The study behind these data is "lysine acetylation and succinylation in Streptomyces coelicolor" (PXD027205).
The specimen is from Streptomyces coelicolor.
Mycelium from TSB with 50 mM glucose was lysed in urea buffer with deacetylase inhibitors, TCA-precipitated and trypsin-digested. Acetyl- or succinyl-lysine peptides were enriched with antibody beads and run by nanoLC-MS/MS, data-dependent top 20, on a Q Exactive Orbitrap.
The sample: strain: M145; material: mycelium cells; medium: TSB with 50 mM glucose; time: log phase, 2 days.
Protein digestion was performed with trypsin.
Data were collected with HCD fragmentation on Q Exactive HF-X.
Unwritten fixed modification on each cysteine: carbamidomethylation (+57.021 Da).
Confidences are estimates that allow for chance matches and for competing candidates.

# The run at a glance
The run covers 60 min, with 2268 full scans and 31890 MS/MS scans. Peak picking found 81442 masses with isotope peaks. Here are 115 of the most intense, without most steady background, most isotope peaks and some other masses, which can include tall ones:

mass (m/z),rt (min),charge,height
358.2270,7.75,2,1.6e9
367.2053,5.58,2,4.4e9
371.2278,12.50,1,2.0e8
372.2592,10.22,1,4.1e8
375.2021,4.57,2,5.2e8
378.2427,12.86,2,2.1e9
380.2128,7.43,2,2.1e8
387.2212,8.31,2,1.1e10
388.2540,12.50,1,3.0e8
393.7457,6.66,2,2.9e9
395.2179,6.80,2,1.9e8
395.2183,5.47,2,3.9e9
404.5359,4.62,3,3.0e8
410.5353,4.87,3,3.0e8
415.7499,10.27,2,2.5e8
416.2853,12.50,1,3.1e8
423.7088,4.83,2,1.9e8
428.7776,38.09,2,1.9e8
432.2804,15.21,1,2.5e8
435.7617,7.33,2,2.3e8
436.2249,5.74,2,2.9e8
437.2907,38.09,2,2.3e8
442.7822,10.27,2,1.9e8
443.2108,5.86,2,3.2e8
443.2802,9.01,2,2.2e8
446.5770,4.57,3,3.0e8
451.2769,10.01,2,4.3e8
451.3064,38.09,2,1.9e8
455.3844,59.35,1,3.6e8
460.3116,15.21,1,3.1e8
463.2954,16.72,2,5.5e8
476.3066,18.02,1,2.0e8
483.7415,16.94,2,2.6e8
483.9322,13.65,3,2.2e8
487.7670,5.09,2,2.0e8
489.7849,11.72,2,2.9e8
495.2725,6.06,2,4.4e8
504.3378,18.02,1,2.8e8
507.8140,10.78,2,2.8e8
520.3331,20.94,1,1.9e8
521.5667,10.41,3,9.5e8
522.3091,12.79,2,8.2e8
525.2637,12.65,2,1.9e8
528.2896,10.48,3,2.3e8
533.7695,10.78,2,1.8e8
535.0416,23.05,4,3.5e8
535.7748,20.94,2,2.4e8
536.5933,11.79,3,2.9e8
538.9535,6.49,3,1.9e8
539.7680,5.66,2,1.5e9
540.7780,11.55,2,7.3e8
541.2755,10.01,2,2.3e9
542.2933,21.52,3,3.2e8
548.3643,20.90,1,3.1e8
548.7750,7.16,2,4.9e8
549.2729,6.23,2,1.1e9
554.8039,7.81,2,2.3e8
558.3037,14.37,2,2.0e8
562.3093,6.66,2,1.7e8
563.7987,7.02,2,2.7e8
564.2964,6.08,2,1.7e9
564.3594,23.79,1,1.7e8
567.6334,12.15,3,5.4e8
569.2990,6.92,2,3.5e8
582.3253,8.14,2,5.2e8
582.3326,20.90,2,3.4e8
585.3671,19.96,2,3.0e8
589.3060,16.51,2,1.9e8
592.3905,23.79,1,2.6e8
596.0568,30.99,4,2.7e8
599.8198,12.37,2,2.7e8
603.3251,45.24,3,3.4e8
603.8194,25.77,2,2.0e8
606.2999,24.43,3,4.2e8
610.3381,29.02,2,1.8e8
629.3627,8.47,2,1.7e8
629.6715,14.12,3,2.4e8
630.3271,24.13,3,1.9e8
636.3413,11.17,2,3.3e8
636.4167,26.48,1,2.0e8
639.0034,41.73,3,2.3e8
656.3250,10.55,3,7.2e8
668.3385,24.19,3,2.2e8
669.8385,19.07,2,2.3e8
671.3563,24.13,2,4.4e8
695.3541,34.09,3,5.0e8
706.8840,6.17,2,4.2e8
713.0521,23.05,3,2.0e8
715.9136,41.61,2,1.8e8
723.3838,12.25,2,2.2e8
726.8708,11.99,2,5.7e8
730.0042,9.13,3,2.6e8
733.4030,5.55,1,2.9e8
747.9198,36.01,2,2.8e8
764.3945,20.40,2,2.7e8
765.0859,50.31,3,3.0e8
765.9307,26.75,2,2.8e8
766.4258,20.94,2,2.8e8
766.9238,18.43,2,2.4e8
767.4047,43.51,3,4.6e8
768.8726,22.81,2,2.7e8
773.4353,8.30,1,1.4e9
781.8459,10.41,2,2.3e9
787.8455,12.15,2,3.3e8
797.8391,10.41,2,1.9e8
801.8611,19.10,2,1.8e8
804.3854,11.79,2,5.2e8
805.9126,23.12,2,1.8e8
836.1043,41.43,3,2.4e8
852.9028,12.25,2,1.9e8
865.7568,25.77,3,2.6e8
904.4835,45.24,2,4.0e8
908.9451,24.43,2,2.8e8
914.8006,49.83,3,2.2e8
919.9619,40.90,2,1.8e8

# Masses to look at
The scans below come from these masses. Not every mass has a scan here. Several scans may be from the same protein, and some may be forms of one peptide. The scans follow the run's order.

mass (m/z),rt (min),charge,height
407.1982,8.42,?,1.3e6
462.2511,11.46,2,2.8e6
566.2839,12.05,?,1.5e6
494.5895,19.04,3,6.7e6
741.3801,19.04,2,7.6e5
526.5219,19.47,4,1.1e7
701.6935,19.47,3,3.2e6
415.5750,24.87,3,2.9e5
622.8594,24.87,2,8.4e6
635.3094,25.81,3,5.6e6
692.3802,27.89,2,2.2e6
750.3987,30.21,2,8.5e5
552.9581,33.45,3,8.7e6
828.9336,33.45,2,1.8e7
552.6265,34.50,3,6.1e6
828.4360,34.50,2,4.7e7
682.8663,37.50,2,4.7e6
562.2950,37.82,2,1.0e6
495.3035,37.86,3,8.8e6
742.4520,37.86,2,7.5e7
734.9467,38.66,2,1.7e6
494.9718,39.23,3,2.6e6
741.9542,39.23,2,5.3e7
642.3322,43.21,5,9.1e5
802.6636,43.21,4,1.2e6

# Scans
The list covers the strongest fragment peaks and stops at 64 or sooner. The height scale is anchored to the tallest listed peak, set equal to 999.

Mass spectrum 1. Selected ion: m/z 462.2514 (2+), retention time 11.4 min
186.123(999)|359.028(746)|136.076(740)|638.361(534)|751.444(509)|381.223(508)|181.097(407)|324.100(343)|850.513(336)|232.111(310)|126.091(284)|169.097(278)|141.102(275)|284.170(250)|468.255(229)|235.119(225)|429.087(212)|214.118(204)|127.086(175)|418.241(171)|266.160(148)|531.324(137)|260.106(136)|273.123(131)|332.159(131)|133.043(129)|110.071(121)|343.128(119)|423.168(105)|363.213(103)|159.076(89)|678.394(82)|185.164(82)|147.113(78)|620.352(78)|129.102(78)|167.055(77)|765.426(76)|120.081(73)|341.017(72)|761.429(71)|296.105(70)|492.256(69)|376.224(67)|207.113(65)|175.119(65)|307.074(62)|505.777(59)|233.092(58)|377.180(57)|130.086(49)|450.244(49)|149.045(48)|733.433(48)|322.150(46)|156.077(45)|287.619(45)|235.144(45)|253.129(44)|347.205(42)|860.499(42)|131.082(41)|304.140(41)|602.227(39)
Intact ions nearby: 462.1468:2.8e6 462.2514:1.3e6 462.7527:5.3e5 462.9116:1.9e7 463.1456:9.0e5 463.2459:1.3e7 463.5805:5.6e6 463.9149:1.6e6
Peak assignments: y1 +R 175.119, y3 +AT 347.205, y4 +A 418.241, y5 +L 531.324, y6 +F 678.394, y7 +S 765.426, b2 +TG 159.076, a2 131.082, Imm-F 120.081
Rank 1: TGSFLAATR
Probability correct: 90%
Not ruled out: none close

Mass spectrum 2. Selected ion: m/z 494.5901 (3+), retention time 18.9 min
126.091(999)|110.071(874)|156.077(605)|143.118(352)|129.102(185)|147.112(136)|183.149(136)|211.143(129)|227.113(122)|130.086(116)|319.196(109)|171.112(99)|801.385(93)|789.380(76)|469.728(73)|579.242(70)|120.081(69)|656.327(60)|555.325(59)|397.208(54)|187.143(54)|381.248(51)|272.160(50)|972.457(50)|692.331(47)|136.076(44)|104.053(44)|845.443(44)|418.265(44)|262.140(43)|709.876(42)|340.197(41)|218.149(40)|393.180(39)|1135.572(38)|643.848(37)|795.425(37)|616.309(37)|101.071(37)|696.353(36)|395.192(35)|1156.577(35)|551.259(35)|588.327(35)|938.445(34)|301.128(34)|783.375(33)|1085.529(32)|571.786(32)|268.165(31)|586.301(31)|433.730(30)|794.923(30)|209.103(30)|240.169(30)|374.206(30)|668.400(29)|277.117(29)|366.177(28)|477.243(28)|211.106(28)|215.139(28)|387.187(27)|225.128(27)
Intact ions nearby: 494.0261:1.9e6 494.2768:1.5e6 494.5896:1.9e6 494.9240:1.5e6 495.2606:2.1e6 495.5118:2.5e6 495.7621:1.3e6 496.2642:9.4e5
Peak assignments: y1 +H 156.077, y2 +A 227.113, y3 +L 340.197, y5 +FE 616.309, y7 +GQ 801.385, y8 +H 938.445, y8 2+ 469.728, y9 2+ +Y 551.259, y11 2+ +PL 656.327, b2 +K[+42.0106]P 268.165, b3 +L 381.248, b7 2+ 433.730, b9 2+ +FE 571.786, y2-H2O 209.103, y7-H2O 783.375, a1 143.118, a2 240.169, int. PL-CO 183.149, int. PL 211.143, int. FE 277.117, int. YH 301.128, int. PLY 374.206, Imm-Q 101.071, Imm-H 110.071, Imm-F 120.081, Imm-K(ac)-NH3 126.091, Imm-Y 136.076
Rank 1: K[+42.0106]PLYHGQFELAH
Probability correct: 99%
Not ruled out: none close

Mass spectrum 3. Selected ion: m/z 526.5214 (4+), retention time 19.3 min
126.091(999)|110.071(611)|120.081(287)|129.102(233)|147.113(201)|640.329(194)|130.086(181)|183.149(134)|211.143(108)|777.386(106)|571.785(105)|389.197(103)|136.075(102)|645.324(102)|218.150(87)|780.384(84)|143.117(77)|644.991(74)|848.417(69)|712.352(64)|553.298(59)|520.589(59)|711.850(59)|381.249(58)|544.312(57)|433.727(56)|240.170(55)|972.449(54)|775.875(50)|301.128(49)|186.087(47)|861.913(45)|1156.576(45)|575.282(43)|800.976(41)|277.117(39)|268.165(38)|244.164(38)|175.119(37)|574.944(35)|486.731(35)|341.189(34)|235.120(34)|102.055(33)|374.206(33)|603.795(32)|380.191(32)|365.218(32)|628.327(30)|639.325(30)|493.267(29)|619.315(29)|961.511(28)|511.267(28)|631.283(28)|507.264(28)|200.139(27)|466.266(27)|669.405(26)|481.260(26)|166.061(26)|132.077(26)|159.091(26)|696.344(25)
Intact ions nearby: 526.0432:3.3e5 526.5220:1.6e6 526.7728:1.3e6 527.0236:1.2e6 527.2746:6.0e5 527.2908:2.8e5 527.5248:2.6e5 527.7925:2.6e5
Compared with scan 2, this peptide measures about 621.31 Da heavier. The peaks in common include that scan's b2, b3, b7 2+ and b9 2+. Shifted by that mass, divided by the ion's charge: scan 2's y1 to 777.386 (y7 here), y2 to 848.417 (y8 here), y3 to 961.511 (y9 here), y8 2+ to 780.384 (y14 2+ here), y9 2+ to 861.913 (y15 2+ here).
Peak assignments: y1 +K 147.113, y2 +A 218.150, y3 +F 365.218, y4 +T 466.266, y5 +S 553.298, y6 +S 640.329, y7 +H 777.386, y7 2+ 389.197, y8 +A 848.417, y9 +L 961.511, y9 2+ 481.260, y11 2+ +FE 619.315, y13 2+ +GQ 711.850, y14 2+ +H 780.384, y14 3+ 520.589, y15 2+ +Y 861.913, y15 3+ 574.944, y17 3+ +PL 644.991, b2 +K[+42.0106]P 268.165, b3 +L 381.249, b4 +Y 544.312, b5 2+ +H 341.189, b7 2+ +GQ 433.727, b8 2+ +F 507.264, b9 2+ +E 571.785, b10 2+ +L 628.327, y1-H2O 129.102, y1-NH3 130.086, y2-H2O 200.139, y7-H2O 2+ 380.191, a1 143.117, a2 240.170, int. PL-CO 183.149, int. GQ 186.087, int. PL 211.143, int. FE 277.117, int. YH 301.128, int. PLY 374.206, int. PLYH 511.267, int. PLYHGQ 696.344, Imm-E 102.055, Imm-H 110.071, Imm-F 120.081, Imm-K(ac)-NH3 126.091, Imm-Y 136.075, y15 3+ isotope 575.282, y17 3+ isotope 645.324, y13 2+ isotope 712.352
Rank 1: K[+42.0106]PLYHGQFELAHSSTFAK
Probability correct: 98%
Not ruled out: none close

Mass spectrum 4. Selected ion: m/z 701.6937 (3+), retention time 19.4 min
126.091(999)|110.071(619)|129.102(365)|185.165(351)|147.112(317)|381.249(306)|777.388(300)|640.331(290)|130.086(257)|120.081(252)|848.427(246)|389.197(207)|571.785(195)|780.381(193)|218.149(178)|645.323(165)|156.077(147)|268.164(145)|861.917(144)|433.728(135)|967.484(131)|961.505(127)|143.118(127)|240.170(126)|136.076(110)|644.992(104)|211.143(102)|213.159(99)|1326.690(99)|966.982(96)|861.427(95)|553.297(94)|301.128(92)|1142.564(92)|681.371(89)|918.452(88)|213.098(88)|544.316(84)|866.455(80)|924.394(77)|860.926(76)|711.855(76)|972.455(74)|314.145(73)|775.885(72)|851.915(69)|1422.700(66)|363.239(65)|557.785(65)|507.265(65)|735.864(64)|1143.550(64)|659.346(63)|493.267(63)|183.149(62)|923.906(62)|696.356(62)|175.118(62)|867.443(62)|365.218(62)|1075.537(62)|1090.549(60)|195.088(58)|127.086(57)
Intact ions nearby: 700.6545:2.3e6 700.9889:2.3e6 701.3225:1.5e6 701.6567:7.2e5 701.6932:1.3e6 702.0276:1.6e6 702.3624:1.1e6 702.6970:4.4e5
Same neutral mass as scan 3, at another charge and at about the same time. The peaks in common include that scan's y7, y7 2+, y8, y9, y13 2+, y14 2+, y15 2+ and y17 3+.
Peak assignments: y1 +K 147.112, y2 +A 218.149, y3 +F 365.218, y5 +ST 553.297, y6 +S 640.331, y7 +H 777.388, y7 2+ 389.197, y8 +A 848.427, y9 +L 961.505, y10 +E 1090.549, y13 +GQF 1422.700, y13 2+ 711.855, y14 2+ +H 780.381, y15 2+ +Y 861.917, y16 2+ +L 918.452, y17 2+ +P 966.982, y17 3+ 644.992, b2 +K[+42.0106]P 268.164, b3 +L 381.249, b4 +Y 544.316, b5 +H 681.371, b7 +GQ 866.455, b7 2+ 433.728, b8 2+ +F 507.265, b9 +E 1142.564, b9 2+ 571.785, b11 +LA 1326.690, b13 2+ +HS 775.885, y1-H2O 129.102, y1-NH3 130.086, b3-H2O 363.239, b15-H2O 2+ 860.926, b15-NH3 2+ 861.427, a1 143.118, a2 240.170, int. PL-CO 183.149, int. HG 195.088, int. PL 211.143, int. YH 301.128, Imm-H 110.071, Imm-F 120.081, Imm-K(ac)-NH3 126.091, Imm-Y 136.076, y17 3+ isotope 645.323, y17 2+ isotope 967.484
Rank 1: K[+42.0106]PLYHGQFELAHSSTFAK
Probability correct: 99%
Not ruled out: none close

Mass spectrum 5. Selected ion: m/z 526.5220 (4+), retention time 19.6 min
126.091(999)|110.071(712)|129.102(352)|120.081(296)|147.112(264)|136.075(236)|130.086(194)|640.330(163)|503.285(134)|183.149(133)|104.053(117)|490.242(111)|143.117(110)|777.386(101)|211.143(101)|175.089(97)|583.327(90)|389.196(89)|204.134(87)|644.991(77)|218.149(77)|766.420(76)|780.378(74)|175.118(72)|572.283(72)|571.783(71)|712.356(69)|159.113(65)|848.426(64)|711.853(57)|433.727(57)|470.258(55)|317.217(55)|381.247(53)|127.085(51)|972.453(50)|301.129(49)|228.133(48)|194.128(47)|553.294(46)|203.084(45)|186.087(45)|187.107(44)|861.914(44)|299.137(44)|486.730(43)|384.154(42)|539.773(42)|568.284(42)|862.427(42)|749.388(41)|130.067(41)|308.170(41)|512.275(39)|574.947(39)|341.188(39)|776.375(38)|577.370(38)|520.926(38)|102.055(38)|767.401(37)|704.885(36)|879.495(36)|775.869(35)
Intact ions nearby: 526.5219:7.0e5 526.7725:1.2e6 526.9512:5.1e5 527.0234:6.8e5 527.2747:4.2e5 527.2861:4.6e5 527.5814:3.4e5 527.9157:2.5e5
Same neutral mass as scan 4, at another charge and at about the same time. Recurring here: scan 4's y6, y7, y7 2+, y8, y13 2+, y14 2+, y15 2+ and y17 3+.
Peak assignments: y1 +K 147.112, y2 +A 218.149, y5 +STF 553.294, y6 +S 640.330, y7 +H 777.386, y7 2+ 389.196, y8 +A 848.426, y13 2+ 711.853, y14 2+ +H 780.378, y15 2+ +Y 861.914, y15 3+ 574.947, y17 3+ +PL 644.991, b3 +K[+42.0106]PL 381.247, b5 2+ +YH 341.188, b7 2+ +GQ 433.727, b9 2+ +FE 571.783, y1-H2O 129.102, y1-NH3 130.086, a1 143.117, int. PL-CO 183.149, int. GQ 186.087, int. PL 211.143, int. YH 301.129, int. PLYHG 568.284, Imm-E 102.055, Imm-H 110.071, Imm-F 120.081, Imm-K(ac)-NH3 126.091, Imm-Y 136.075, b9 2+ isotope 572.283, y13 2+ isotope 712.356
Rank 1: K[+42.0106]PLYHGQFELAHSSTFAK
Probability correct: 99%
Not ruled out: none close

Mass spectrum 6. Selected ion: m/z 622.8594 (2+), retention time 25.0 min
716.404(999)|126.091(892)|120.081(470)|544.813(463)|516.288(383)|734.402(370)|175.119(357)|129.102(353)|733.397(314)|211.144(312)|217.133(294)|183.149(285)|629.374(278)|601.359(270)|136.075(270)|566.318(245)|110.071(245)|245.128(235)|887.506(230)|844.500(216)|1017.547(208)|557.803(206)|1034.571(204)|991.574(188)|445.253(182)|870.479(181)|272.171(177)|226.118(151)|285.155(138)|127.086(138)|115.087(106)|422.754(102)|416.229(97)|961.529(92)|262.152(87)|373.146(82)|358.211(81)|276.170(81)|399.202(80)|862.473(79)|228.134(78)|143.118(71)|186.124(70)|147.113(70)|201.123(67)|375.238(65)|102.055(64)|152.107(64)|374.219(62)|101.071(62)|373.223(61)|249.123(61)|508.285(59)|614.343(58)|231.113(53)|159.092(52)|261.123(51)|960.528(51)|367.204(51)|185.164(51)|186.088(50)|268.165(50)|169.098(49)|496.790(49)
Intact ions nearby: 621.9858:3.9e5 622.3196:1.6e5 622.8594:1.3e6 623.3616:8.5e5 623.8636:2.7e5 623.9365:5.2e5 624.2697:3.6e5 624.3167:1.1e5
Peak assignments: y1 +R 175.119, y3 +QA 374.219, y4 +A 445.253, y5 +A 516.288, y6 +L 629.374, y7 +S 716.404, y8 +K[+43.0058] 887.506, y9 +F 1034.571, y10 2+ +P 566.318, b2 +LP 211.144, b3 +F 358.211, y8-NH3 870.479, y9-NH3 1017.547, y10-NH3 2+ 557.803, a2 183.149, precursor-NH3 2+ 614.343, int. SL 201.123, int. PF-CO 217.133, int. PF 245.128, int. PFK[+43.0058] 416.229, Imm-Q 101.071, Imm-F 120.081
Rank 1: LPFK[+43.0058]SLAAQAR
Probability correct: 90%
Not ruled out: none close

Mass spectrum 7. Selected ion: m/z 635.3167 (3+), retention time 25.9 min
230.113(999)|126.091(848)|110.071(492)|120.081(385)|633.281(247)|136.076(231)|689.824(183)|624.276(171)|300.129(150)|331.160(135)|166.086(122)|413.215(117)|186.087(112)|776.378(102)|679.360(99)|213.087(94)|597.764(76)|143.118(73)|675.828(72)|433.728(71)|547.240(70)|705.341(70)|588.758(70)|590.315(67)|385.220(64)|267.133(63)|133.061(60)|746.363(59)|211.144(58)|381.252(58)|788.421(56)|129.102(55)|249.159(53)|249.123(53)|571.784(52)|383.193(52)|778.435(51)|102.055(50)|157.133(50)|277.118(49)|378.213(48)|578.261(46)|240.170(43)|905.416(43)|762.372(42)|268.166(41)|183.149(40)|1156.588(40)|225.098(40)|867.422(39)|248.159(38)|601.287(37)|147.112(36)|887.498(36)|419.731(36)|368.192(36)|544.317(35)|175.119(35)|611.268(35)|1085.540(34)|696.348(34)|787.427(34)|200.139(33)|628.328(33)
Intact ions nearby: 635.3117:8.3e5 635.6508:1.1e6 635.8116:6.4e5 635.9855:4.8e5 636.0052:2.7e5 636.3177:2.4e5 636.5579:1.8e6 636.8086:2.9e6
Relative to scan 3, the neutral mass is about 199.13 Da lighter. Recurring here: that scan's b2, b3, b4, b7 2+, b9 2+ and b10 2+. Moved by the same mass: that scan's y3 to 166.086 (y1 here), y4 to 267.133 (y2 here), y7 to 578.261 (y5 here), y9 to 762.372 (y7 here).
Peak assignments: y1 +F 166.086, y2 +T 267.133, y5 +HSS 578.261, y7 +LA 762.372, y15 2+ 867.422, b2 +K[+42.0106]P 268.166, b3 +L 381.252, b4 +Y 544.317, b7 2+ +HGQ 433.728, b9 2+ +FE 571.784, b10 2+ +L 628.328, y2-H2O 249.123, a1 143.118, a2 240.170, int. PLYHGQ 696.348, Imm-E 102.055, Imm-H 110.071, Imm-F 120.081, Imm-K(ac)-NH3 126.091, Imm-Y 136.076
Rank 1: K[+42.0106]PLYHGQFELAHSSTF
Probability correct: 95%
Not ruled out: none close

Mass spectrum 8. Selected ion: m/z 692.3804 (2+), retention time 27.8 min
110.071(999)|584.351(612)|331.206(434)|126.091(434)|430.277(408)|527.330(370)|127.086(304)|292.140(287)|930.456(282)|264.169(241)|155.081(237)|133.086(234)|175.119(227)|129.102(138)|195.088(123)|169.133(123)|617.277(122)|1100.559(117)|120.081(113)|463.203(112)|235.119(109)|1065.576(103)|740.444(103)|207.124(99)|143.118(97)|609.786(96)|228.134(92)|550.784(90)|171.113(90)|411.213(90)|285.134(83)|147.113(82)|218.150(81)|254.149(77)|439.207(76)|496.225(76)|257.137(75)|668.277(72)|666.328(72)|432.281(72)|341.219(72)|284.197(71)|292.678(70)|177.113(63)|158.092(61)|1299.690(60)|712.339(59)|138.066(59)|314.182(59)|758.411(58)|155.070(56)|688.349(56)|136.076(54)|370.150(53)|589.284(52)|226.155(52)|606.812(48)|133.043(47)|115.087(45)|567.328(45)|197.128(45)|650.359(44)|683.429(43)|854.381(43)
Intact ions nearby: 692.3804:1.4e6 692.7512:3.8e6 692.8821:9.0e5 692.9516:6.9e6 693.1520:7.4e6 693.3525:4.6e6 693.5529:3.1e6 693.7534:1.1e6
Peak assignments: y1 +K 147.113, y2 +A 218.150, y4 +TL 432.281, y6 +YY 758.411, y8 +GD 930.456, y9 +K[+42.0106] 1100.559, y9 2+ 550.784, b2 +LG 171.113, b3 +L 284.197, y1-H2O 129.102, a2 143.118, Imm-K(ac)-NH3 126.091, Imm-Y 136.076
Rank 1: LGLK[+42.0106]GDYYTLAK
Probability correct: 90%
Not ruled out: none close

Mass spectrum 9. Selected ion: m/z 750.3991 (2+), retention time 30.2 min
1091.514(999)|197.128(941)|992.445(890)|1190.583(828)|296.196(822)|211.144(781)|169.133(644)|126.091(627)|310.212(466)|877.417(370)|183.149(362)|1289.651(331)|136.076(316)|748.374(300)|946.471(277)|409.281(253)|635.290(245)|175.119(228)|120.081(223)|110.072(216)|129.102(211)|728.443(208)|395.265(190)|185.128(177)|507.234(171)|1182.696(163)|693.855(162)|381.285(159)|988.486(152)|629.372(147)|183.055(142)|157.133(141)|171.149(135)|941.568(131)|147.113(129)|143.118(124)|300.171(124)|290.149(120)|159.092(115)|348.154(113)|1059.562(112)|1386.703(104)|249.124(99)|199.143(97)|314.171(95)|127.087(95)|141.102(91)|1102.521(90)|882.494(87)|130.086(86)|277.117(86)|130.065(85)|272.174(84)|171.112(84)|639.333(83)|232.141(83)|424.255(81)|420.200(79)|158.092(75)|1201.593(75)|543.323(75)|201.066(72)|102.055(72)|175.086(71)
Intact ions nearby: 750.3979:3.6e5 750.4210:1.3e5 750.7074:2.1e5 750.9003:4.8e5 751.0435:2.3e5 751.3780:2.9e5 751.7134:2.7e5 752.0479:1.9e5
Peak assignments: y1 +R 175.119, y2 +G 232.141, y4 +GM 420.200, y5 +S 507.234, y6 +Q 635.290, y7 +I 748.374, y8 +E 877.417, y9 +D 992.445, y10 +V 1091.514, y11 +V 1190.583, y12 +V 1289.651, y13 +P 1386.703, y13 2+ 693.855, b2 +IP 211.144, b3 +V 310.212, b4 +V 409.281, y1-NH3 158.092, a2 183.149, a4 381.285, int. PV-CO 169.133, int. VV-CO 171.149, int. PV 197.128, int. VV 199.143, int. PVV 296.196, int. VVD 314.171, int. PVVV 395.265, int. PVVVDE 639.333, Imm-E 102.055
Rank 1: IPVVVDEIQSGMGR
Probability correct: 99%
Not ruled out: none close

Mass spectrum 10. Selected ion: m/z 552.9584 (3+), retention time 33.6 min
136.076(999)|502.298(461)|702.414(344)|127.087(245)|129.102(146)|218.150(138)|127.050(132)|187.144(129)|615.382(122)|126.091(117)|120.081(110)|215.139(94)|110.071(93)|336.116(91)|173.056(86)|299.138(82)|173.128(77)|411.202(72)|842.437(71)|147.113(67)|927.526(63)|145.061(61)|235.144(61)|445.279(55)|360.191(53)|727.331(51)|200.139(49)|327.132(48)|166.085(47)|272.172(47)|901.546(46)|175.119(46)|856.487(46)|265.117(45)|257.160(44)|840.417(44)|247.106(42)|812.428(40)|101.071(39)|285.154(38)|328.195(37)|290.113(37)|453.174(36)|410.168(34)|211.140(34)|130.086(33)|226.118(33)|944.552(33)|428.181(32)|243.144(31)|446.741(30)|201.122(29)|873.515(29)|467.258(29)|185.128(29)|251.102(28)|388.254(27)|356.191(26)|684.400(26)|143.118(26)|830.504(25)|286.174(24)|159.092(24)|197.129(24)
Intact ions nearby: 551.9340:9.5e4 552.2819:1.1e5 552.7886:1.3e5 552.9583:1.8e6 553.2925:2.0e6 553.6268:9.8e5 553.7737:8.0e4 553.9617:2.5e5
Peak assignments: y1 +K 147.113, y2 +A 218.150, y4 +GI 388.254, y5 +G 445.279, y6 +G 502.298, y7 +L 615.382, y8 +S 702.414, b2 +GD 173.056, b3 +Y 336.116, y1-H2O 129.102, y1-NH3 130.086, y2-H2O 200.139, y2-NH3 201.122, y8-H2O 684.400, a2 145.061, int. LA 185.128, int. TL-CO 187.144, int. TL-H2O 197.129, int. TL 215.139, int. YT-H2O 247.106, int. YT 265.117, int. LGGG 285.154, int. TLA 286.174, int. YY-CO 299.138, int. YY 327.132, int. YYT-H2O 410.168, int. YYT 428.181, Imm-K(ac)-NH3 126.091, Imm-Y 136.076, Imm-K(ac) 143.118
Rank 1: GDYYTLAK[+42.0106]SLGGGIAK via the M+1 peak
Probability correct: 99%
Not ruled out: none close

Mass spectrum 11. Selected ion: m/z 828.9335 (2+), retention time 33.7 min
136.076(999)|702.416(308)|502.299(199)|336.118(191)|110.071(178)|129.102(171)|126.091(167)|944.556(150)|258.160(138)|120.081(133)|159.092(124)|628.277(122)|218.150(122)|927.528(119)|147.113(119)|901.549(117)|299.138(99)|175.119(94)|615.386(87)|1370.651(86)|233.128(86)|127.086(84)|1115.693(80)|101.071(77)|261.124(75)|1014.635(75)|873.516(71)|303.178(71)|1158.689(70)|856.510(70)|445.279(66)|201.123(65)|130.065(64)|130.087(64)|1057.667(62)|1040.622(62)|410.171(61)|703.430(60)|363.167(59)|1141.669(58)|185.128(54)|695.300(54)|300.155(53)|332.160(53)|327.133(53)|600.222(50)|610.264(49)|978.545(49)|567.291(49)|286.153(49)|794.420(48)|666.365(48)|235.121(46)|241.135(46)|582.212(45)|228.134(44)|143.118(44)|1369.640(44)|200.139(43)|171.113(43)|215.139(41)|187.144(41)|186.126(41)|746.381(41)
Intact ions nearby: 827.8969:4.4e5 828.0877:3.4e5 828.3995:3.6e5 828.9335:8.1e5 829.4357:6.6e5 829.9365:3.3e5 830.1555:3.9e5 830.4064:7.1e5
Peak assignments: y1 +K 147.113, y2 +A 218.150, y5 +GGI 445.279, y6 +G 502.299, y7 +L 615.386, y8 +S 702.416, y9 +K[+43.0058] 873.516, y10 +A 944.556, y12 +TL 1158.689, b3 +GDY 336.118, b5 +YT 600.222, y1-H2O 129.102, y1-NH3 130.087, y2-H2O 200.139, y2-NH3 201.123, y10-NH3 927.528, y11-NH3 1040.622, y12-NH3 1141.669, b5-H2O 582.212, b6-H2O 695.300, int. LG-CO 143.118, int. LG 171.113, int. LA 185.128, int. TL-CO 187.144, int. TL 215.139, int. LGG 228.134, int. YY-CO 299.138, int. YY 327.133, Imm-Y 136.076
Rank 1: GDYYTLAK[+43.0058]SLGGGIAK
Probability correct: 90%
Not ruled out: none close

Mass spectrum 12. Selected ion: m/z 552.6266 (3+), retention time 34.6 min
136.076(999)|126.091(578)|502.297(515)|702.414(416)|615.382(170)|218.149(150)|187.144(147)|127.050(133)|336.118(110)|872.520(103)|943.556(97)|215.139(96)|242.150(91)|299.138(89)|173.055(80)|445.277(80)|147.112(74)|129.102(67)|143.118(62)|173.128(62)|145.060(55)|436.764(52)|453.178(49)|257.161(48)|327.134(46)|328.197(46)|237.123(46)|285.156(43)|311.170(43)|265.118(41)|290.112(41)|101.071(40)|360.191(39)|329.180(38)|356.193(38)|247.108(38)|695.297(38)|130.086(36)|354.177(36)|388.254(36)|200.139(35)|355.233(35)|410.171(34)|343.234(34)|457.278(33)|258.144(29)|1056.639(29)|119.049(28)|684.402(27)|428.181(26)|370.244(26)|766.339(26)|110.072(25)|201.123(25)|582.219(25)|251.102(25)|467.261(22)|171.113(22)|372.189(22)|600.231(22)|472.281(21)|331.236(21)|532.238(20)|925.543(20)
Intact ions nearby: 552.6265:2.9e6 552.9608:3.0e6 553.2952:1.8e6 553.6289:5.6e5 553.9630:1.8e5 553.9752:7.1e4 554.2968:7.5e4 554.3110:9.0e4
Against scan 11, the neutral mass is about 0.99 Da lighter. The peaks in common include that scan's b3, b5, y1, y2, y5, y6, y7 and y8. Shifted by that mass: that scan's y9 to 872.520, y10 to 943.556.
Peak assignments: y1 +K 147.112, y2 +A 218.149, y3 +I 331.236, y4 +G 388.254, y5 +G 445.277, y6 +G 502.297, y7 +L 615.382, y8 +S 702.414, y9 +K[+42.0106] 872.520, y9 2+ 436.764, y10 +A 943.556, y10 2+ 472.281, y11 +L 1056.639, b2 +GD 173.055, b3 +Y 336.118, b5 +YT 600.231, y1-H2O 129.102, y1-NH3 130.086, y2-H2O 200.139, y2-NH3 201.123, y4-H2O 370.244, y8-H2O 684.402, y10-H2O 925.543, b5-H2O 582.219, b6-H2O 695.297, b7-H2O 766.339, a2 145.060, int. LG 171.113, int. TL-CO 187.144, int. TL 215.139, int. YT-CO 237.123, int. AK[+42.0106] 242.150, int. YT-H2O 247.108, int. K[+42.0106]S 258.144, int. YT 265.118, int. LGGG 285.156, int. YY-CO 299.138, int. AK[+42.0106]S-H2O 311.170, int. YY 327.134, int. AK[+42.0106]S 329.180, int. LAK[+42.0106] 355.233, int. YYT-H2O 410.171, int. YYT 428.181, Imm-K(ac)-NH3 126.091, Imm-Y 136.076, Imm-K(ac) 143.118
Rank 1: GDYYTLAK[+42.0106]SLGGGIAK
Probability correct: 99%
Not ruled out: none close

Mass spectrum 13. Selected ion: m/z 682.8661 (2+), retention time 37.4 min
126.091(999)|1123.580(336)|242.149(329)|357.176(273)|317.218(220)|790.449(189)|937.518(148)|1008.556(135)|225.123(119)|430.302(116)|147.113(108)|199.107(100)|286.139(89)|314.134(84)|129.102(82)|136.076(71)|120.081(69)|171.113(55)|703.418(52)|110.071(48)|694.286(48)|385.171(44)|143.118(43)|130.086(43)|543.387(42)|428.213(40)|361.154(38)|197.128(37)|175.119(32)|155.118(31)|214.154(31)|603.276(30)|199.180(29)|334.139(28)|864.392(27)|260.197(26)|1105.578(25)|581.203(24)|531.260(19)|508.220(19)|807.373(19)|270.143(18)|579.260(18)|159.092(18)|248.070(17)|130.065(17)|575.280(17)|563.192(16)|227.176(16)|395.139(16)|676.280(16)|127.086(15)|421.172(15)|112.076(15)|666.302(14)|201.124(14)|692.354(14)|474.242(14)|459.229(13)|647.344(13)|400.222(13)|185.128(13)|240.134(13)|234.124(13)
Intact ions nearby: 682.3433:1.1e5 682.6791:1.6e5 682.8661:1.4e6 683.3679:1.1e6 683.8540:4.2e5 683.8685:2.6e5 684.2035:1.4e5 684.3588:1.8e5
Peak assignments: y1 +K 147.113, y2 +L 260.197, y3 +G 317.218, y4 +I 430.302, y5 +L 543.387, y6 +C 703.418, y7 +S 790.449, y8 +F 937.518, y9 +A 1008.556, y10 +D 1123.580, y11 2+ +K[+42.0106] 647.344, b2 +AK[+42.0106] 242.149, b3 +D 357.176, b4 +A 428.213, b5 +F 575.280, y1-H2O 129.102, y1-NH3 130.086, y10-H2O 1105.578, b2-NH3 225.123, a2 214.154, int. IG 171.113, int. LI-CO 199.180, int. LI 227.176, int. SC 248.070, int. K[+42.0106]D 286.139, int. DAF 334.139, int. SCL 361.154, int. FSC 395.139, int. DAFS 421.172, int. FSCL 508.220, Imm-F 120.081, Imm-K(ac)-NH3 126.091, Imm-K(ac) 143.118
Rank 1: AK[+42.0106]DAFSCLIGLK
Probability correct: 99%
Not ruled out: none close

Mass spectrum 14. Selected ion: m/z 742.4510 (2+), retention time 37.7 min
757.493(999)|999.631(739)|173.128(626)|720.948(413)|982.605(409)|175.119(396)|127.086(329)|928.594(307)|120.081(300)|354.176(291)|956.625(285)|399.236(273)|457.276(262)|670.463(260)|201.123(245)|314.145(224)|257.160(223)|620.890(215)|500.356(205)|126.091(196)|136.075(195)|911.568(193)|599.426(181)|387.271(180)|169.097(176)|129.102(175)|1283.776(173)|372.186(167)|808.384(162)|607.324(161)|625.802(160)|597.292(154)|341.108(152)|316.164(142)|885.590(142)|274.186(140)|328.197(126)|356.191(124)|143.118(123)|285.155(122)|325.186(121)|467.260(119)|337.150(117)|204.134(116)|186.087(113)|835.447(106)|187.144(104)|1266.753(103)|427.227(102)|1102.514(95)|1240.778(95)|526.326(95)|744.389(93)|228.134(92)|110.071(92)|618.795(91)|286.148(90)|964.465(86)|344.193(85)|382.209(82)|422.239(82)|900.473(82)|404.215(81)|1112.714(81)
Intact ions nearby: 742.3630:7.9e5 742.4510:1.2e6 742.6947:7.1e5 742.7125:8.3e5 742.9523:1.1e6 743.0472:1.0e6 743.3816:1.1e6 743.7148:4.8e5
Peak assignments: y1 +R 175.119, y2 +V 274.186, y3 +L 387.271, y4 +L 500.356, y5 +V 599.426, y6 +A 670.463, y7 +S 757.493, y8 +K[+43.0058] 928.594, y9 +A 999.631, y10 +I 1112.714, y13 +GGG 1283.776, b2 +SL 201.123, b5 +GGG 372.186, y2-NH3 257.160, y8-NH3 911.568, y9-NH3 982.605, y13-NH3 1266.753, b5-H2O 354.176, b6-H2O 467.260, a2 173.128, a5 344.193, int. LGG 228.134, int. LGGG 285.155
Rank 1: SLGGGIAK[+43.0058]SAVLLVR
Probability correct: 90%
Not ruled out: none close

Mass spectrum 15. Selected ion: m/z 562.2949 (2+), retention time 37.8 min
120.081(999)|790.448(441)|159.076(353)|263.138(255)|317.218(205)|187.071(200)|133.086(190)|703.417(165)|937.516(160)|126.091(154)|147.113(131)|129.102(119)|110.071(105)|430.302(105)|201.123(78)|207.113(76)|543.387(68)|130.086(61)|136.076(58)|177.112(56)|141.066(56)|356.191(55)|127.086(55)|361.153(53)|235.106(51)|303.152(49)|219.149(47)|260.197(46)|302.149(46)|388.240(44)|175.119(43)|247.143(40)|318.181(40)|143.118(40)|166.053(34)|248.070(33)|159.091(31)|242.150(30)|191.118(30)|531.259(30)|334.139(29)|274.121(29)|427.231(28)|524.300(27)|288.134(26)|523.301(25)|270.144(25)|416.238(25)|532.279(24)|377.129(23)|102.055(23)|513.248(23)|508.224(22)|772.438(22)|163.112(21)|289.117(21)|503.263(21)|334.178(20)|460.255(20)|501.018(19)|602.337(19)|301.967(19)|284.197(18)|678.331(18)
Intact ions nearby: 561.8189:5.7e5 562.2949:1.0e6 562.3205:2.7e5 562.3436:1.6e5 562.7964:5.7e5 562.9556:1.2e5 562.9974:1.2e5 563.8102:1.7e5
Compared with scan 13, the neutral mass is about 241.14 Da lighter. Shared peaks include that scan's y1, y2, y3, y4, y5, y6, y7 and y8. Moved by the same mass: that scan's b4 to 187.071 (b2 here), b5 to 334.139 (b3 here).
Peak assignments: y1 +K 147.113, y2 +L 260.197, y3 +G 317.218, y4 +I 430.302, y5 +L 543.387, y6 +C 703.417, y7 +S 790.448, y8 +F 937.516, b2 +DA 187.071, b3 +F 334.139, y1-H2O 129.102, y1-NH3 130.086, y7-H2O 772.438, y8-H2O 2+ 460.255, a2 159.076, int. FS-CO 207.113, int. FS 235.106, int. SC 248.070, int. CL 274.121, int. LIG 284.197, int. SCL 361.153, int. FSCL 508.224, Imm-F 120.081
Rank 1: DAFSCLIGLK
Probability correct: 99%
Not ruled out: none close

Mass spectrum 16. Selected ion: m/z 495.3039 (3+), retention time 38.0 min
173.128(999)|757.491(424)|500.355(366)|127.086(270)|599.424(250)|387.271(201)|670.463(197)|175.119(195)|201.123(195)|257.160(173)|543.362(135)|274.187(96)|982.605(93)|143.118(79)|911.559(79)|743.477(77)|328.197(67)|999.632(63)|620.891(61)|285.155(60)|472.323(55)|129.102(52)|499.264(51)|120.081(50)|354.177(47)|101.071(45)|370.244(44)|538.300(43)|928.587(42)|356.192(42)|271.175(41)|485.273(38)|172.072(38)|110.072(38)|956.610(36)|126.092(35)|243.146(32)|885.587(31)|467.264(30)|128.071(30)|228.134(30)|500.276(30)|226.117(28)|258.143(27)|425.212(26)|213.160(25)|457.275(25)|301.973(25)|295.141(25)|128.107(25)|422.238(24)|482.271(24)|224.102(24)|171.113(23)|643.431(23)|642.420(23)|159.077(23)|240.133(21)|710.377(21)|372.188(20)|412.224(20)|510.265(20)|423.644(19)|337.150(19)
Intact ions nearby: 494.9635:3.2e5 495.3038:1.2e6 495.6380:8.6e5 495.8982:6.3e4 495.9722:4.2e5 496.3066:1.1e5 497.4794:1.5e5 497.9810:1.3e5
Peak assignments: y1 +R 175.119, y2 +V 274.187, y3 +L 387.271, y4 +L 500.355, y5 +V 599.424, y6 +A 670.463, y7 +S 757.491, b2 +SL 201.123, b3 +G 258.143, b5 +GG 372.188, b6 +I 485.273, y2-NH3 257.160, y3-NH3 370.244, b3-H2O 240.133, b5-H2O 354.177, b6-H2O 467.264, b7-H2O 538.300, a2 173.128, a6 457.275, int. SA 159.077, int. LG 171.113, int. GGG 172.072, int. VL 213.160, int. LGG 228.134, int. LGGG 285.155, Imm-K(ac)-NH3 126.092, Imm-K(ac) 143.118
Rank 1: SLGGGIAK[+42.0106]SAVLLVR via the M+1 peak
Probability correct: 99%
Not ruled out: none close

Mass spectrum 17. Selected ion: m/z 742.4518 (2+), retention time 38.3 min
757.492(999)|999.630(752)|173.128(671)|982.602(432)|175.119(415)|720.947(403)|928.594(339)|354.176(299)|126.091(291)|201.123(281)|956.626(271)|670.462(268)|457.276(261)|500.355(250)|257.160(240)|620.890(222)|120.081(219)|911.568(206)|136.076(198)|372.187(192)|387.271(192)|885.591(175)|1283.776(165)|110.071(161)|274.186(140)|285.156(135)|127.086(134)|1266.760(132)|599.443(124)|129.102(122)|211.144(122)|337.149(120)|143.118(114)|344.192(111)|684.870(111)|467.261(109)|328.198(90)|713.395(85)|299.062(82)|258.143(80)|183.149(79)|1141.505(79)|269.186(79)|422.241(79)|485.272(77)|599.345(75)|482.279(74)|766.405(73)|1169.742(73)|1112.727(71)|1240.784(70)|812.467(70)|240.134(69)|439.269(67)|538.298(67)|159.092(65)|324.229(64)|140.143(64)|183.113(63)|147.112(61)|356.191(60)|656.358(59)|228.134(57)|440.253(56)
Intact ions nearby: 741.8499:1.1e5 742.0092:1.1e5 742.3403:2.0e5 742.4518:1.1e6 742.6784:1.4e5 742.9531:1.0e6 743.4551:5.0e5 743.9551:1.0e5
Same precursor as scan 14. The peaks in common include that scan's y2, y3, y4, y6, y7, y8, y9 and y13.
Peak assignments: y1 +R 175.119, y2 +V 274.186, y3 +L 387.271, y4 +L 500.355, y6 +AV 670.462, y7 +S 757.492, y8 +K[+43.0058] 928.594, y9 +A 999.630, y11 +GI 1169.742, y13 +GG 1283.776, b2 +SL 201.123, b3 +G 258.143, b5 +GG 372.187, b6 +I 485.272, y2-NH3 257.160, y8-NH3 911.568, y9-NH3 982.602, y13-NH3 1266.760, b2-H2O 183.113, b3-H2O 240.134, b5-H2O 354.176, b6-H2O 467.261, b7-H2O 538.298, a2 173.128, a5 344.192, a6 457.276, int. LGG 228.134, int. LGGG 285.156
Rank 1: SLGGGIAK[+43.0058]SAVLLVR
Probability correct: 90%
Not ruled out: none close

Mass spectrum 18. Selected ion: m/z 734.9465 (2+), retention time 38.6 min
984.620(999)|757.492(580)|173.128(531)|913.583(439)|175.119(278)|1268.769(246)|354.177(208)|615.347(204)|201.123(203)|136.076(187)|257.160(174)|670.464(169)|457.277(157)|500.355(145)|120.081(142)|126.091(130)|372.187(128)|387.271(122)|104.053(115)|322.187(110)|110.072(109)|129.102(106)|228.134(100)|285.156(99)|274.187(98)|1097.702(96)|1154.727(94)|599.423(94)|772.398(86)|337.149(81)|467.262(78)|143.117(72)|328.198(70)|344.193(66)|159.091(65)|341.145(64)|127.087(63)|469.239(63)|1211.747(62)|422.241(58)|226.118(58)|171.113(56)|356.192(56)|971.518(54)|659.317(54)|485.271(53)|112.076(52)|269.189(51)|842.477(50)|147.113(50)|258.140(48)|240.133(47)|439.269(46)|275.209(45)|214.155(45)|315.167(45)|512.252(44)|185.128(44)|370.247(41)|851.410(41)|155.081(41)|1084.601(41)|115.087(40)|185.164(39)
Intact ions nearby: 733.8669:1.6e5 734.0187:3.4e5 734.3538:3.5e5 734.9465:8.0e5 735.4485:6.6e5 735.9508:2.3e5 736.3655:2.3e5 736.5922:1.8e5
Compared with scan 14, the neutral mass is about 15.01 Da lighter. The peaks in common include that scan's b5, y1, y2, y3, y4, y5, y6 and y7. Shifted by that mass: scan 14's y8 to 913.583, y9 to 984.620, y10 to 1097.702, y13 to 1268.769.
Peak assignments: y1 +R 175.119, y2 +V 274.187, y3 +L 387.271, y4 +L 500.355, y5 +V 599.423, y6 +A 670.464, y7 +S 757.492, y8 +K[+27.9949] 913.583, y9 +A 984.620, y10 +I 1097.702, y11 +G 1154.727, y12 +G 1211.747, y13 +G 1268.769, b2 +SL 201.123, b4 +GG 315.167, b5 +G 372.187, b6 +I 485.271, y2-NH3 257.160, y3-NH3 370.247, b3-H2O 240.133, b5-H2O 354.177, b6-H2O 467.262, a2 173.128, a5 344.193, a6 457.277, int. LG-CO 143.117, int. LG 171.113, int. IA 185.128, int. AK[+27.9949] 228.134, int. LGGG 285.156
Rank 1: SLGGGIAK[+27.9949]SAVLLVR
Probability correct: 90%
Not ruled out: none close

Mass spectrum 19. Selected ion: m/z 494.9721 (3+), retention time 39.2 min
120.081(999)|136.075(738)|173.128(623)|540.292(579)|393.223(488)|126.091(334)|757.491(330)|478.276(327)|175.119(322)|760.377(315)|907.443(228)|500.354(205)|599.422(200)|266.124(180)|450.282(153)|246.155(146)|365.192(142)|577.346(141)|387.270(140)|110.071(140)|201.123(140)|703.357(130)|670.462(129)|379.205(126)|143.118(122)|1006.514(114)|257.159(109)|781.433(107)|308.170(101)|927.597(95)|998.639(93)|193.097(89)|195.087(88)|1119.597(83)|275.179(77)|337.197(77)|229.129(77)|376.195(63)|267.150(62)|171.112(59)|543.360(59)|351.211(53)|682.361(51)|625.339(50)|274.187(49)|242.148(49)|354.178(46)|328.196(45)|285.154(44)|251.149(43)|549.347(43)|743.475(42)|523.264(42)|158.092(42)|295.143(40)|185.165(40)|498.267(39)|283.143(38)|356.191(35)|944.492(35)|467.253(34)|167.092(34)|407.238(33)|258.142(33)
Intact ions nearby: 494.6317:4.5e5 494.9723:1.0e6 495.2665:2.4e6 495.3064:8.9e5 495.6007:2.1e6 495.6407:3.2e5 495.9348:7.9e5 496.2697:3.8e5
Compared with scan 14, this peptide measures about 0.99 Da lighter. The peaks in common include scan 14's b2, y1, y2, y3, y4, y5, y6 and y7. Moved by the same mass: that scan's y8 to 927.597, y9 to 998.639.
Peak assignments: y1 +R 175.119, y2 +V 274.187, y3 +L 387.270, y4 +L 500.354, y5 +V 599.422, y6 +A 670.462, y7 +S 757.491, y8 +K[+42.0106] 927.597, y9 +A 998.639, b2 +SL 201.123, b3 +G 258.142, y1-NH3 158.092, y2-NH3 257.159, b5-H2O 354.178, a2 173.128, int. GIA 242.148, int. LGGG 285.154, Imm-K(ac)-NH3 126.091, Imm-K(ac) 143.118
Rank 1: SLGGGIAK[+42.0106]SAVLLVR
Probability correct: 99%
Not ruled out: none close

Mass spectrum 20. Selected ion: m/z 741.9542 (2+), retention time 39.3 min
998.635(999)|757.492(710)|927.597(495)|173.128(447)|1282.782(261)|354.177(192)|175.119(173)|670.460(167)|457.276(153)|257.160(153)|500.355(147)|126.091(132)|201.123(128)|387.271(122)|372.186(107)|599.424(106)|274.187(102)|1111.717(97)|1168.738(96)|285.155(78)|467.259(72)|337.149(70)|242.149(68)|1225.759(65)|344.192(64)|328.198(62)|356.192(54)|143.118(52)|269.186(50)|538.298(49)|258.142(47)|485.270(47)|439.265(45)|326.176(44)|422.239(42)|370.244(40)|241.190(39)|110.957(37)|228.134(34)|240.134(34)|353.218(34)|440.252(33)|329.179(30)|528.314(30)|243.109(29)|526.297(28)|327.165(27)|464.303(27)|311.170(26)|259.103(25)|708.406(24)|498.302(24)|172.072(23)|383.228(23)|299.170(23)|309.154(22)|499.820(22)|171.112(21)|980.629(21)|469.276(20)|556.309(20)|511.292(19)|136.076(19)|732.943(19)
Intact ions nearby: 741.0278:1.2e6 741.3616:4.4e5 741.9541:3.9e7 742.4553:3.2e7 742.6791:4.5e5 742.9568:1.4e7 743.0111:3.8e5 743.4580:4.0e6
Same neutral mass as scan 19, in a different charge state and at about the same time. The peaks in common include that scan's y2, y3, y4, y5, y6, y7, y8 and y9.
Peak assignments: y1 +R 175.119, y2 +V 274.187, y3 +L 387.271, y4 +L 500.355, y5 +V 599.424, y6 +A 670.460, y7 +S 757.492, y8 +K[+42.0106] 927.597, y8 2+ 464.303, y9 +A 998.635, y9 2+ 499.820, y10 +I 1111.717, y11 +G 1168.738, y12 +G 1225.759, y13 +G 1282.782, b2 +SL 201.123, b3 +G 258.142, b5 +GG 372.186, b6 +I 485.270, b7 +A 556.309, y2-NH3 257.160, y3-NH3 370.244, y9-H2O 980.629, b3-H2O 240.134, b5-H2O 354.177, b6-H2O 467.259, b7-H2O 538.298, b8-H2O 708.406, a2 173.128, a5 344.192, a6 457.276, a7 528.314, precursor-H2O 2+ 732.943, int. LG 171.112, int. GGG 172.072, int. LGG 228.134, int. AK[+42.0106] 242.149, int. LGGG 285.155, int. GGIA 299.170, int. AK[+42.0106]S-H2O 311.170, int. AK[+42.0106]S 329.179, Imm-K(ac)-NH3 126.091, Imm-K(ac) 143.118
Rank 1: SLGGGIAK[+42.0106]SAVLLVR
Probability correct: 99%
Not ruled out: none close

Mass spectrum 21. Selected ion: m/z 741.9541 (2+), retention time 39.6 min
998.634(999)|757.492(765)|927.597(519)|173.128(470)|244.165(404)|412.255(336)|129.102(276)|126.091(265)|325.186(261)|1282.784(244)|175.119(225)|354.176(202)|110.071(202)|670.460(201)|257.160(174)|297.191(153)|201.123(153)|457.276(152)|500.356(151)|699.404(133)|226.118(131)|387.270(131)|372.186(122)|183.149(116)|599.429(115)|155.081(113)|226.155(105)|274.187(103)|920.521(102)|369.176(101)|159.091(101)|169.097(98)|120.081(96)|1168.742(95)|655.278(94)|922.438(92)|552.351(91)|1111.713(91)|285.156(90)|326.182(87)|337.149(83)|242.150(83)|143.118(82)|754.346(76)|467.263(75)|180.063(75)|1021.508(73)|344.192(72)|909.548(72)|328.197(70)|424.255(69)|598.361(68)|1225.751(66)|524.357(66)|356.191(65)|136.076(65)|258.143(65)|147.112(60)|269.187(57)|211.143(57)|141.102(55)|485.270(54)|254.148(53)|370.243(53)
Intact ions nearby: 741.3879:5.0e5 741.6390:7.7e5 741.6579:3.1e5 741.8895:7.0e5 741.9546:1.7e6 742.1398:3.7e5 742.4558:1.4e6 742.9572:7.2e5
The same precursor as scan 20 and at about the same time. The peaks in common include scan 20's y6, y7, y8, y9, y10, y11, y12 and y13.
Peak assignments: y1 +R 175.119, y2 +V 274.187, y3 +L 387.270, y4 +L 500.356, y5 +V 599.429, y6 +A 670.460, y7 +S 757.492, y8 +K[+42.0106] 927.597, y9 +A 998.634, y10 +I 1111.713, y11 +G 1168.742, y12 +G 1225.751, y13 +G 1282.784, b2 +SL 201.123, b3 +G 258.143, b5 +GG 372.186, b6 +I 485.270, y2-NH3 257.160, y3-NH3 370.243, b5-H2O 354.176, b6-H2O 467.263, a2 173.128, a5 344.192, a6 457.276, int. AK[+42.0106] 242.150, int. LGGG 285.156, int. GIAK[+42.0106] 412.255, Imm-K(ac)-NH3 126.091, Imm-K(ac) 143.118
Rank 1: SLGGGIAK[+42.0106]SAVLLVR
Probability correct: 99%
Not ruled out: none close

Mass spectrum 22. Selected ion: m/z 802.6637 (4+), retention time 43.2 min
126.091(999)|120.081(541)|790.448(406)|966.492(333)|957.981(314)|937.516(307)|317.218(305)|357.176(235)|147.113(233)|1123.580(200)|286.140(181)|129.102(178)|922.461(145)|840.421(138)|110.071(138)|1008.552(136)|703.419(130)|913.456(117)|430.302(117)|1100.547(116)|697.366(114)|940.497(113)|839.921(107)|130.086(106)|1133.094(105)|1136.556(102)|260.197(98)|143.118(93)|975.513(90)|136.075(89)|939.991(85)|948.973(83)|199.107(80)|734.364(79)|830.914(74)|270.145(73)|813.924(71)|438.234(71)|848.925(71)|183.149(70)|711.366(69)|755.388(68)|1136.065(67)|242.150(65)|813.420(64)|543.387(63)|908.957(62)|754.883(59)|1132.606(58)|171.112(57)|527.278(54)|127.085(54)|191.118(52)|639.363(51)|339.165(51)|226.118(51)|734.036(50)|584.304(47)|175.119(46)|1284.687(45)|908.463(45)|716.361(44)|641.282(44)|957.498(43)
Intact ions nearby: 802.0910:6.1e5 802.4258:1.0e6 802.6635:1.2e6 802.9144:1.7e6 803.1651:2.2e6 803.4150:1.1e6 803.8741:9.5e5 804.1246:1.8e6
Against scan 13, the neutral mass is about 1842.91 Da heavier. The peaks in common include scan 13's y3, y4, y5, y6, y7, y8, y9 and y10.
Peak assignments: y1 +K 147.113, y2 +L 260.197, y3 +G 317.218, y4 +I 430.302, y5 +L 543.387, y6 +C 703.419, y7 +S 790.448, y8 +F 937.516, y9 +A 1008.552, y10 +D 1123.580, b5 639.363, b9 1100.547, b11 +LA 1284.687, b12 2+ +H 711.366, b13 2+ +S 754.883, b15 2+ +ST 848.925, b16 2+ +F 922.461, b17 2+ +A 957.981, b19 3+ +K[+42.0106]D 734.036, b20 2+ +A 1136.065, y1-H2O 129.102, y1-NH3 130.086, b15-H2O 2+ 839.921, b15-NH3 2+ 840.421, b16-H2O 2+ 913.456, b17-H2O 2+ 948.973, int. IG 171.112, int. AK[+42.0106] 242.150, int. K[+42.0106]D 286.140, int. AK[+42.0106]D 357.176, Imm-H 110.071, Imm-F 120.081, Imm-K(ac)-NH3 126.091, Imm-Y 136.075, Imm-K(ac) 143.118, b19 3+ isotope 734.364, b13 2+ isotope 755.388
Rank 1: KPLYHGQFELAHSSTFAK[+42.0106]DAFSCLIGLK
Probability correct: 99%
Not ruled out: none close

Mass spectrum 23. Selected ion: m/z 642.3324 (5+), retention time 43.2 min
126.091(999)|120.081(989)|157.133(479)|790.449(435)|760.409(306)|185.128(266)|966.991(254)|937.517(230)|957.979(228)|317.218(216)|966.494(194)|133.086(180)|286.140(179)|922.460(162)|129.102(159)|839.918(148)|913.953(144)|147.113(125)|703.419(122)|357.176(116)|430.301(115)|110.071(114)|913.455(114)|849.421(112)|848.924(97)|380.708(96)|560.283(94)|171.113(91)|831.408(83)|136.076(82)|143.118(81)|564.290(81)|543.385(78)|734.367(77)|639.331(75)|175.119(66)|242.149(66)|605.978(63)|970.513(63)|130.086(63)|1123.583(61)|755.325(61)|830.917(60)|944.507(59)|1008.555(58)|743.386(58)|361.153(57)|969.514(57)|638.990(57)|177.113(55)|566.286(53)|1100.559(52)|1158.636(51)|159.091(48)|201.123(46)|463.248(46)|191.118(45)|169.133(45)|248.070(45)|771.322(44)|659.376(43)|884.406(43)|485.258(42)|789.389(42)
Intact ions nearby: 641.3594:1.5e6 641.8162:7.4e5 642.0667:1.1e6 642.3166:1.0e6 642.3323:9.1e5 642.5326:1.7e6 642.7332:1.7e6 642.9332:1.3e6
Same neutral mass as scan 22, at another charge and at about the same time. Recurring here: that scan's y3, y4, y5, y6, y7, y8, y9 and y10.
Peak assignments: y1 +K 147.113, y3 +GL 317.218, y4 +I 430.301, y5 +L 543.385, y6 +C 703.419, y7 +S 790.449, y8 +F 937.517, y9 +A 1008.555, y10 +D 1123.583, b9 1100.559, b15 2+ 848.924, b15 3+ 566.286, b16 2+ +F 922.460, b17 2+ +A 957.979, b17 3+ 638.990, y1-H2O 129.102, y1-NH3 130.086, b14-H2O 2+ 789.389, b15-H2O 2+ 839.918, b16-H2O 2+ 913.455, b16-NH3 2+ 913.953, int. LA-CO 157.133, int. IG 171.113, int. LA 185.128, int. AK[+42.0106] 242.149, int. SC 248.070, int. K[+42.0106]D 286.140, int. AK[+42.0106]D 357.176, int. SCL 361.153, Imm-H 110.071, Imm-F 120.081, Imm-K(ac)-NH3 126.091, Imm-Y 136.076, Imm-K(ac) 143.118, b15 2+ isotope 849.421
Rank 1: KPLYHGQFELAHSSTFAK[+42.0106]DAFSCLIGLK
Probability correct: 90%
Not ruled out: none close

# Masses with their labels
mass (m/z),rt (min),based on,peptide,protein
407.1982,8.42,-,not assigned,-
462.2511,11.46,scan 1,TGSFLAATR,Diaminobutyrate-pyruvate aminotransferase (Q93S10)
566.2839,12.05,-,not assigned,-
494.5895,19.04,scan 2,K[+42.0106]PLYHGQFELAH,Diaminobutyrate-pyruvate aminotransferase (Q93S10)
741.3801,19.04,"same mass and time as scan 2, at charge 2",K[+42.0106]PLYHGQFELAH,Diaminobutyrate-pyruvate aminotransferase (Q93S10)
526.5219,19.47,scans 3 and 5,K[+42.0106]PLYHGQFELAHSSTFAK,Diaminobutyrate-pyruvate aminotransferase (Q93S10)
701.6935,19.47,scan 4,K[+42.0106]PLYHGQFELAHSSTFAK,Diaminobutyrate-pyruvate aminotransferase (Q93S10)
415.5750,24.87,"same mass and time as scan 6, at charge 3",LPFK[+43.0058]SLAAQAR,Diaminobutyrate-pyruvate aminotransferase (Q93S10)
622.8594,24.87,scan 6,LPFK[+43.0058]SLAAQAR,Diaminobutyrate-pyruvate aminotransferase (Q93S10)
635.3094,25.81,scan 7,K[+42.0106]PLYHGQFELAHSSTF,Diaminobutyrate-pyruvate aminotransferase (Q93S10)
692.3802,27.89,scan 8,LGLK[+42.0106]GDYYTLAK,Diaminobutyrate-pyruvate aminotransferase (Q93S10)
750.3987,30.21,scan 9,IPVVVDEIQSGMGR,Diaminobutyrate-pyruvate aminotransferase (Q93S10)
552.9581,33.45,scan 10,GDYYTLAK[+42.0106]SLGGGIAK via the M+1 peak,Diaminobutyrate-pyruvate aminotransferase (Q93S10)
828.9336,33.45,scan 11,GDYYTLAK[+43.0058]SLGGGIAK,Diaminobutyrate-pyruvate aminotransferase (Q93S10)
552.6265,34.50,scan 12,GDYYTLAK[+42.0106]SLGGGIAK,Diaminobutyrate-pyruvate aminotransferase (Q93S10)
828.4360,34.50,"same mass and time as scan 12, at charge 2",GDYYTLAK[+42.0106]SLGGGIAK,Diaminobutyrate-pyruvate aminotransferase (Q93S10)
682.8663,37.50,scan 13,AK[+42.0106]DAFSCLIGLK,Diaminobutyrate-pyruvate aminotransferase (Q93S10)
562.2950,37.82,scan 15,DAFSCLIGLK,Diaminobutyrate-pyruvate aminotransferase (Q93S10)
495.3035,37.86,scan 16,SLGGGIAK[+42.0106]SAVLLVR via the M+1 peak,Diaminobutyrate-pyruvate aminotransferase (Q93S10)
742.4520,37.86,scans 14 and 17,SLGGGIAK[+43.0058]SAVLLVR,Diaminobutyrate-pyruvate aminotransferase (Q93S10)
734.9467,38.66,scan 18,SLGGGIAK[+27.9949]SAVLLVR,Diaminobutyrate-pyruvate aminotransferase (Q93S10)
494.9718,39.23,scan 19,SLGGGIAK[+42.0106]SAVLLVR,Diaminobutyrate-pyruvate aminotransferase (Q93S10)
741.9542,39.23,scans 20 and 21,SLGGGIAK[+42.0106]SAVLLVR,Diaminobutyrate-pyruvate aminotransferase (Q93S10)
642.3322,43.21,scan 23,KPLYHGQFELAHSSTFAK[+42.0106]DAFSCLIGLK,Diaminobutyrate-pyruvate aminotransferase (Q93S10)
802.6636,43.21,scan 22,KPLYHGQFELAHSSTFAK[+42.0106]DAFSCLIGLK,Diaminobutyrate-pyruvate aminotransferase (Q93S10)

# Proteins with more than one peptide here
- Scans 1, 2, 3, 4, 5, 6, 7, 8, 9, 10, 11, 12, 13, 14, 15, 16, 17, 18, 19, 20, 21, 22 and 23: 12 peptides of Diaminobutyrate-pyruvate aminotransferase (SCO6279, Q93S10). These scans cover residues 219-229 and 304-381 of its 518 residues.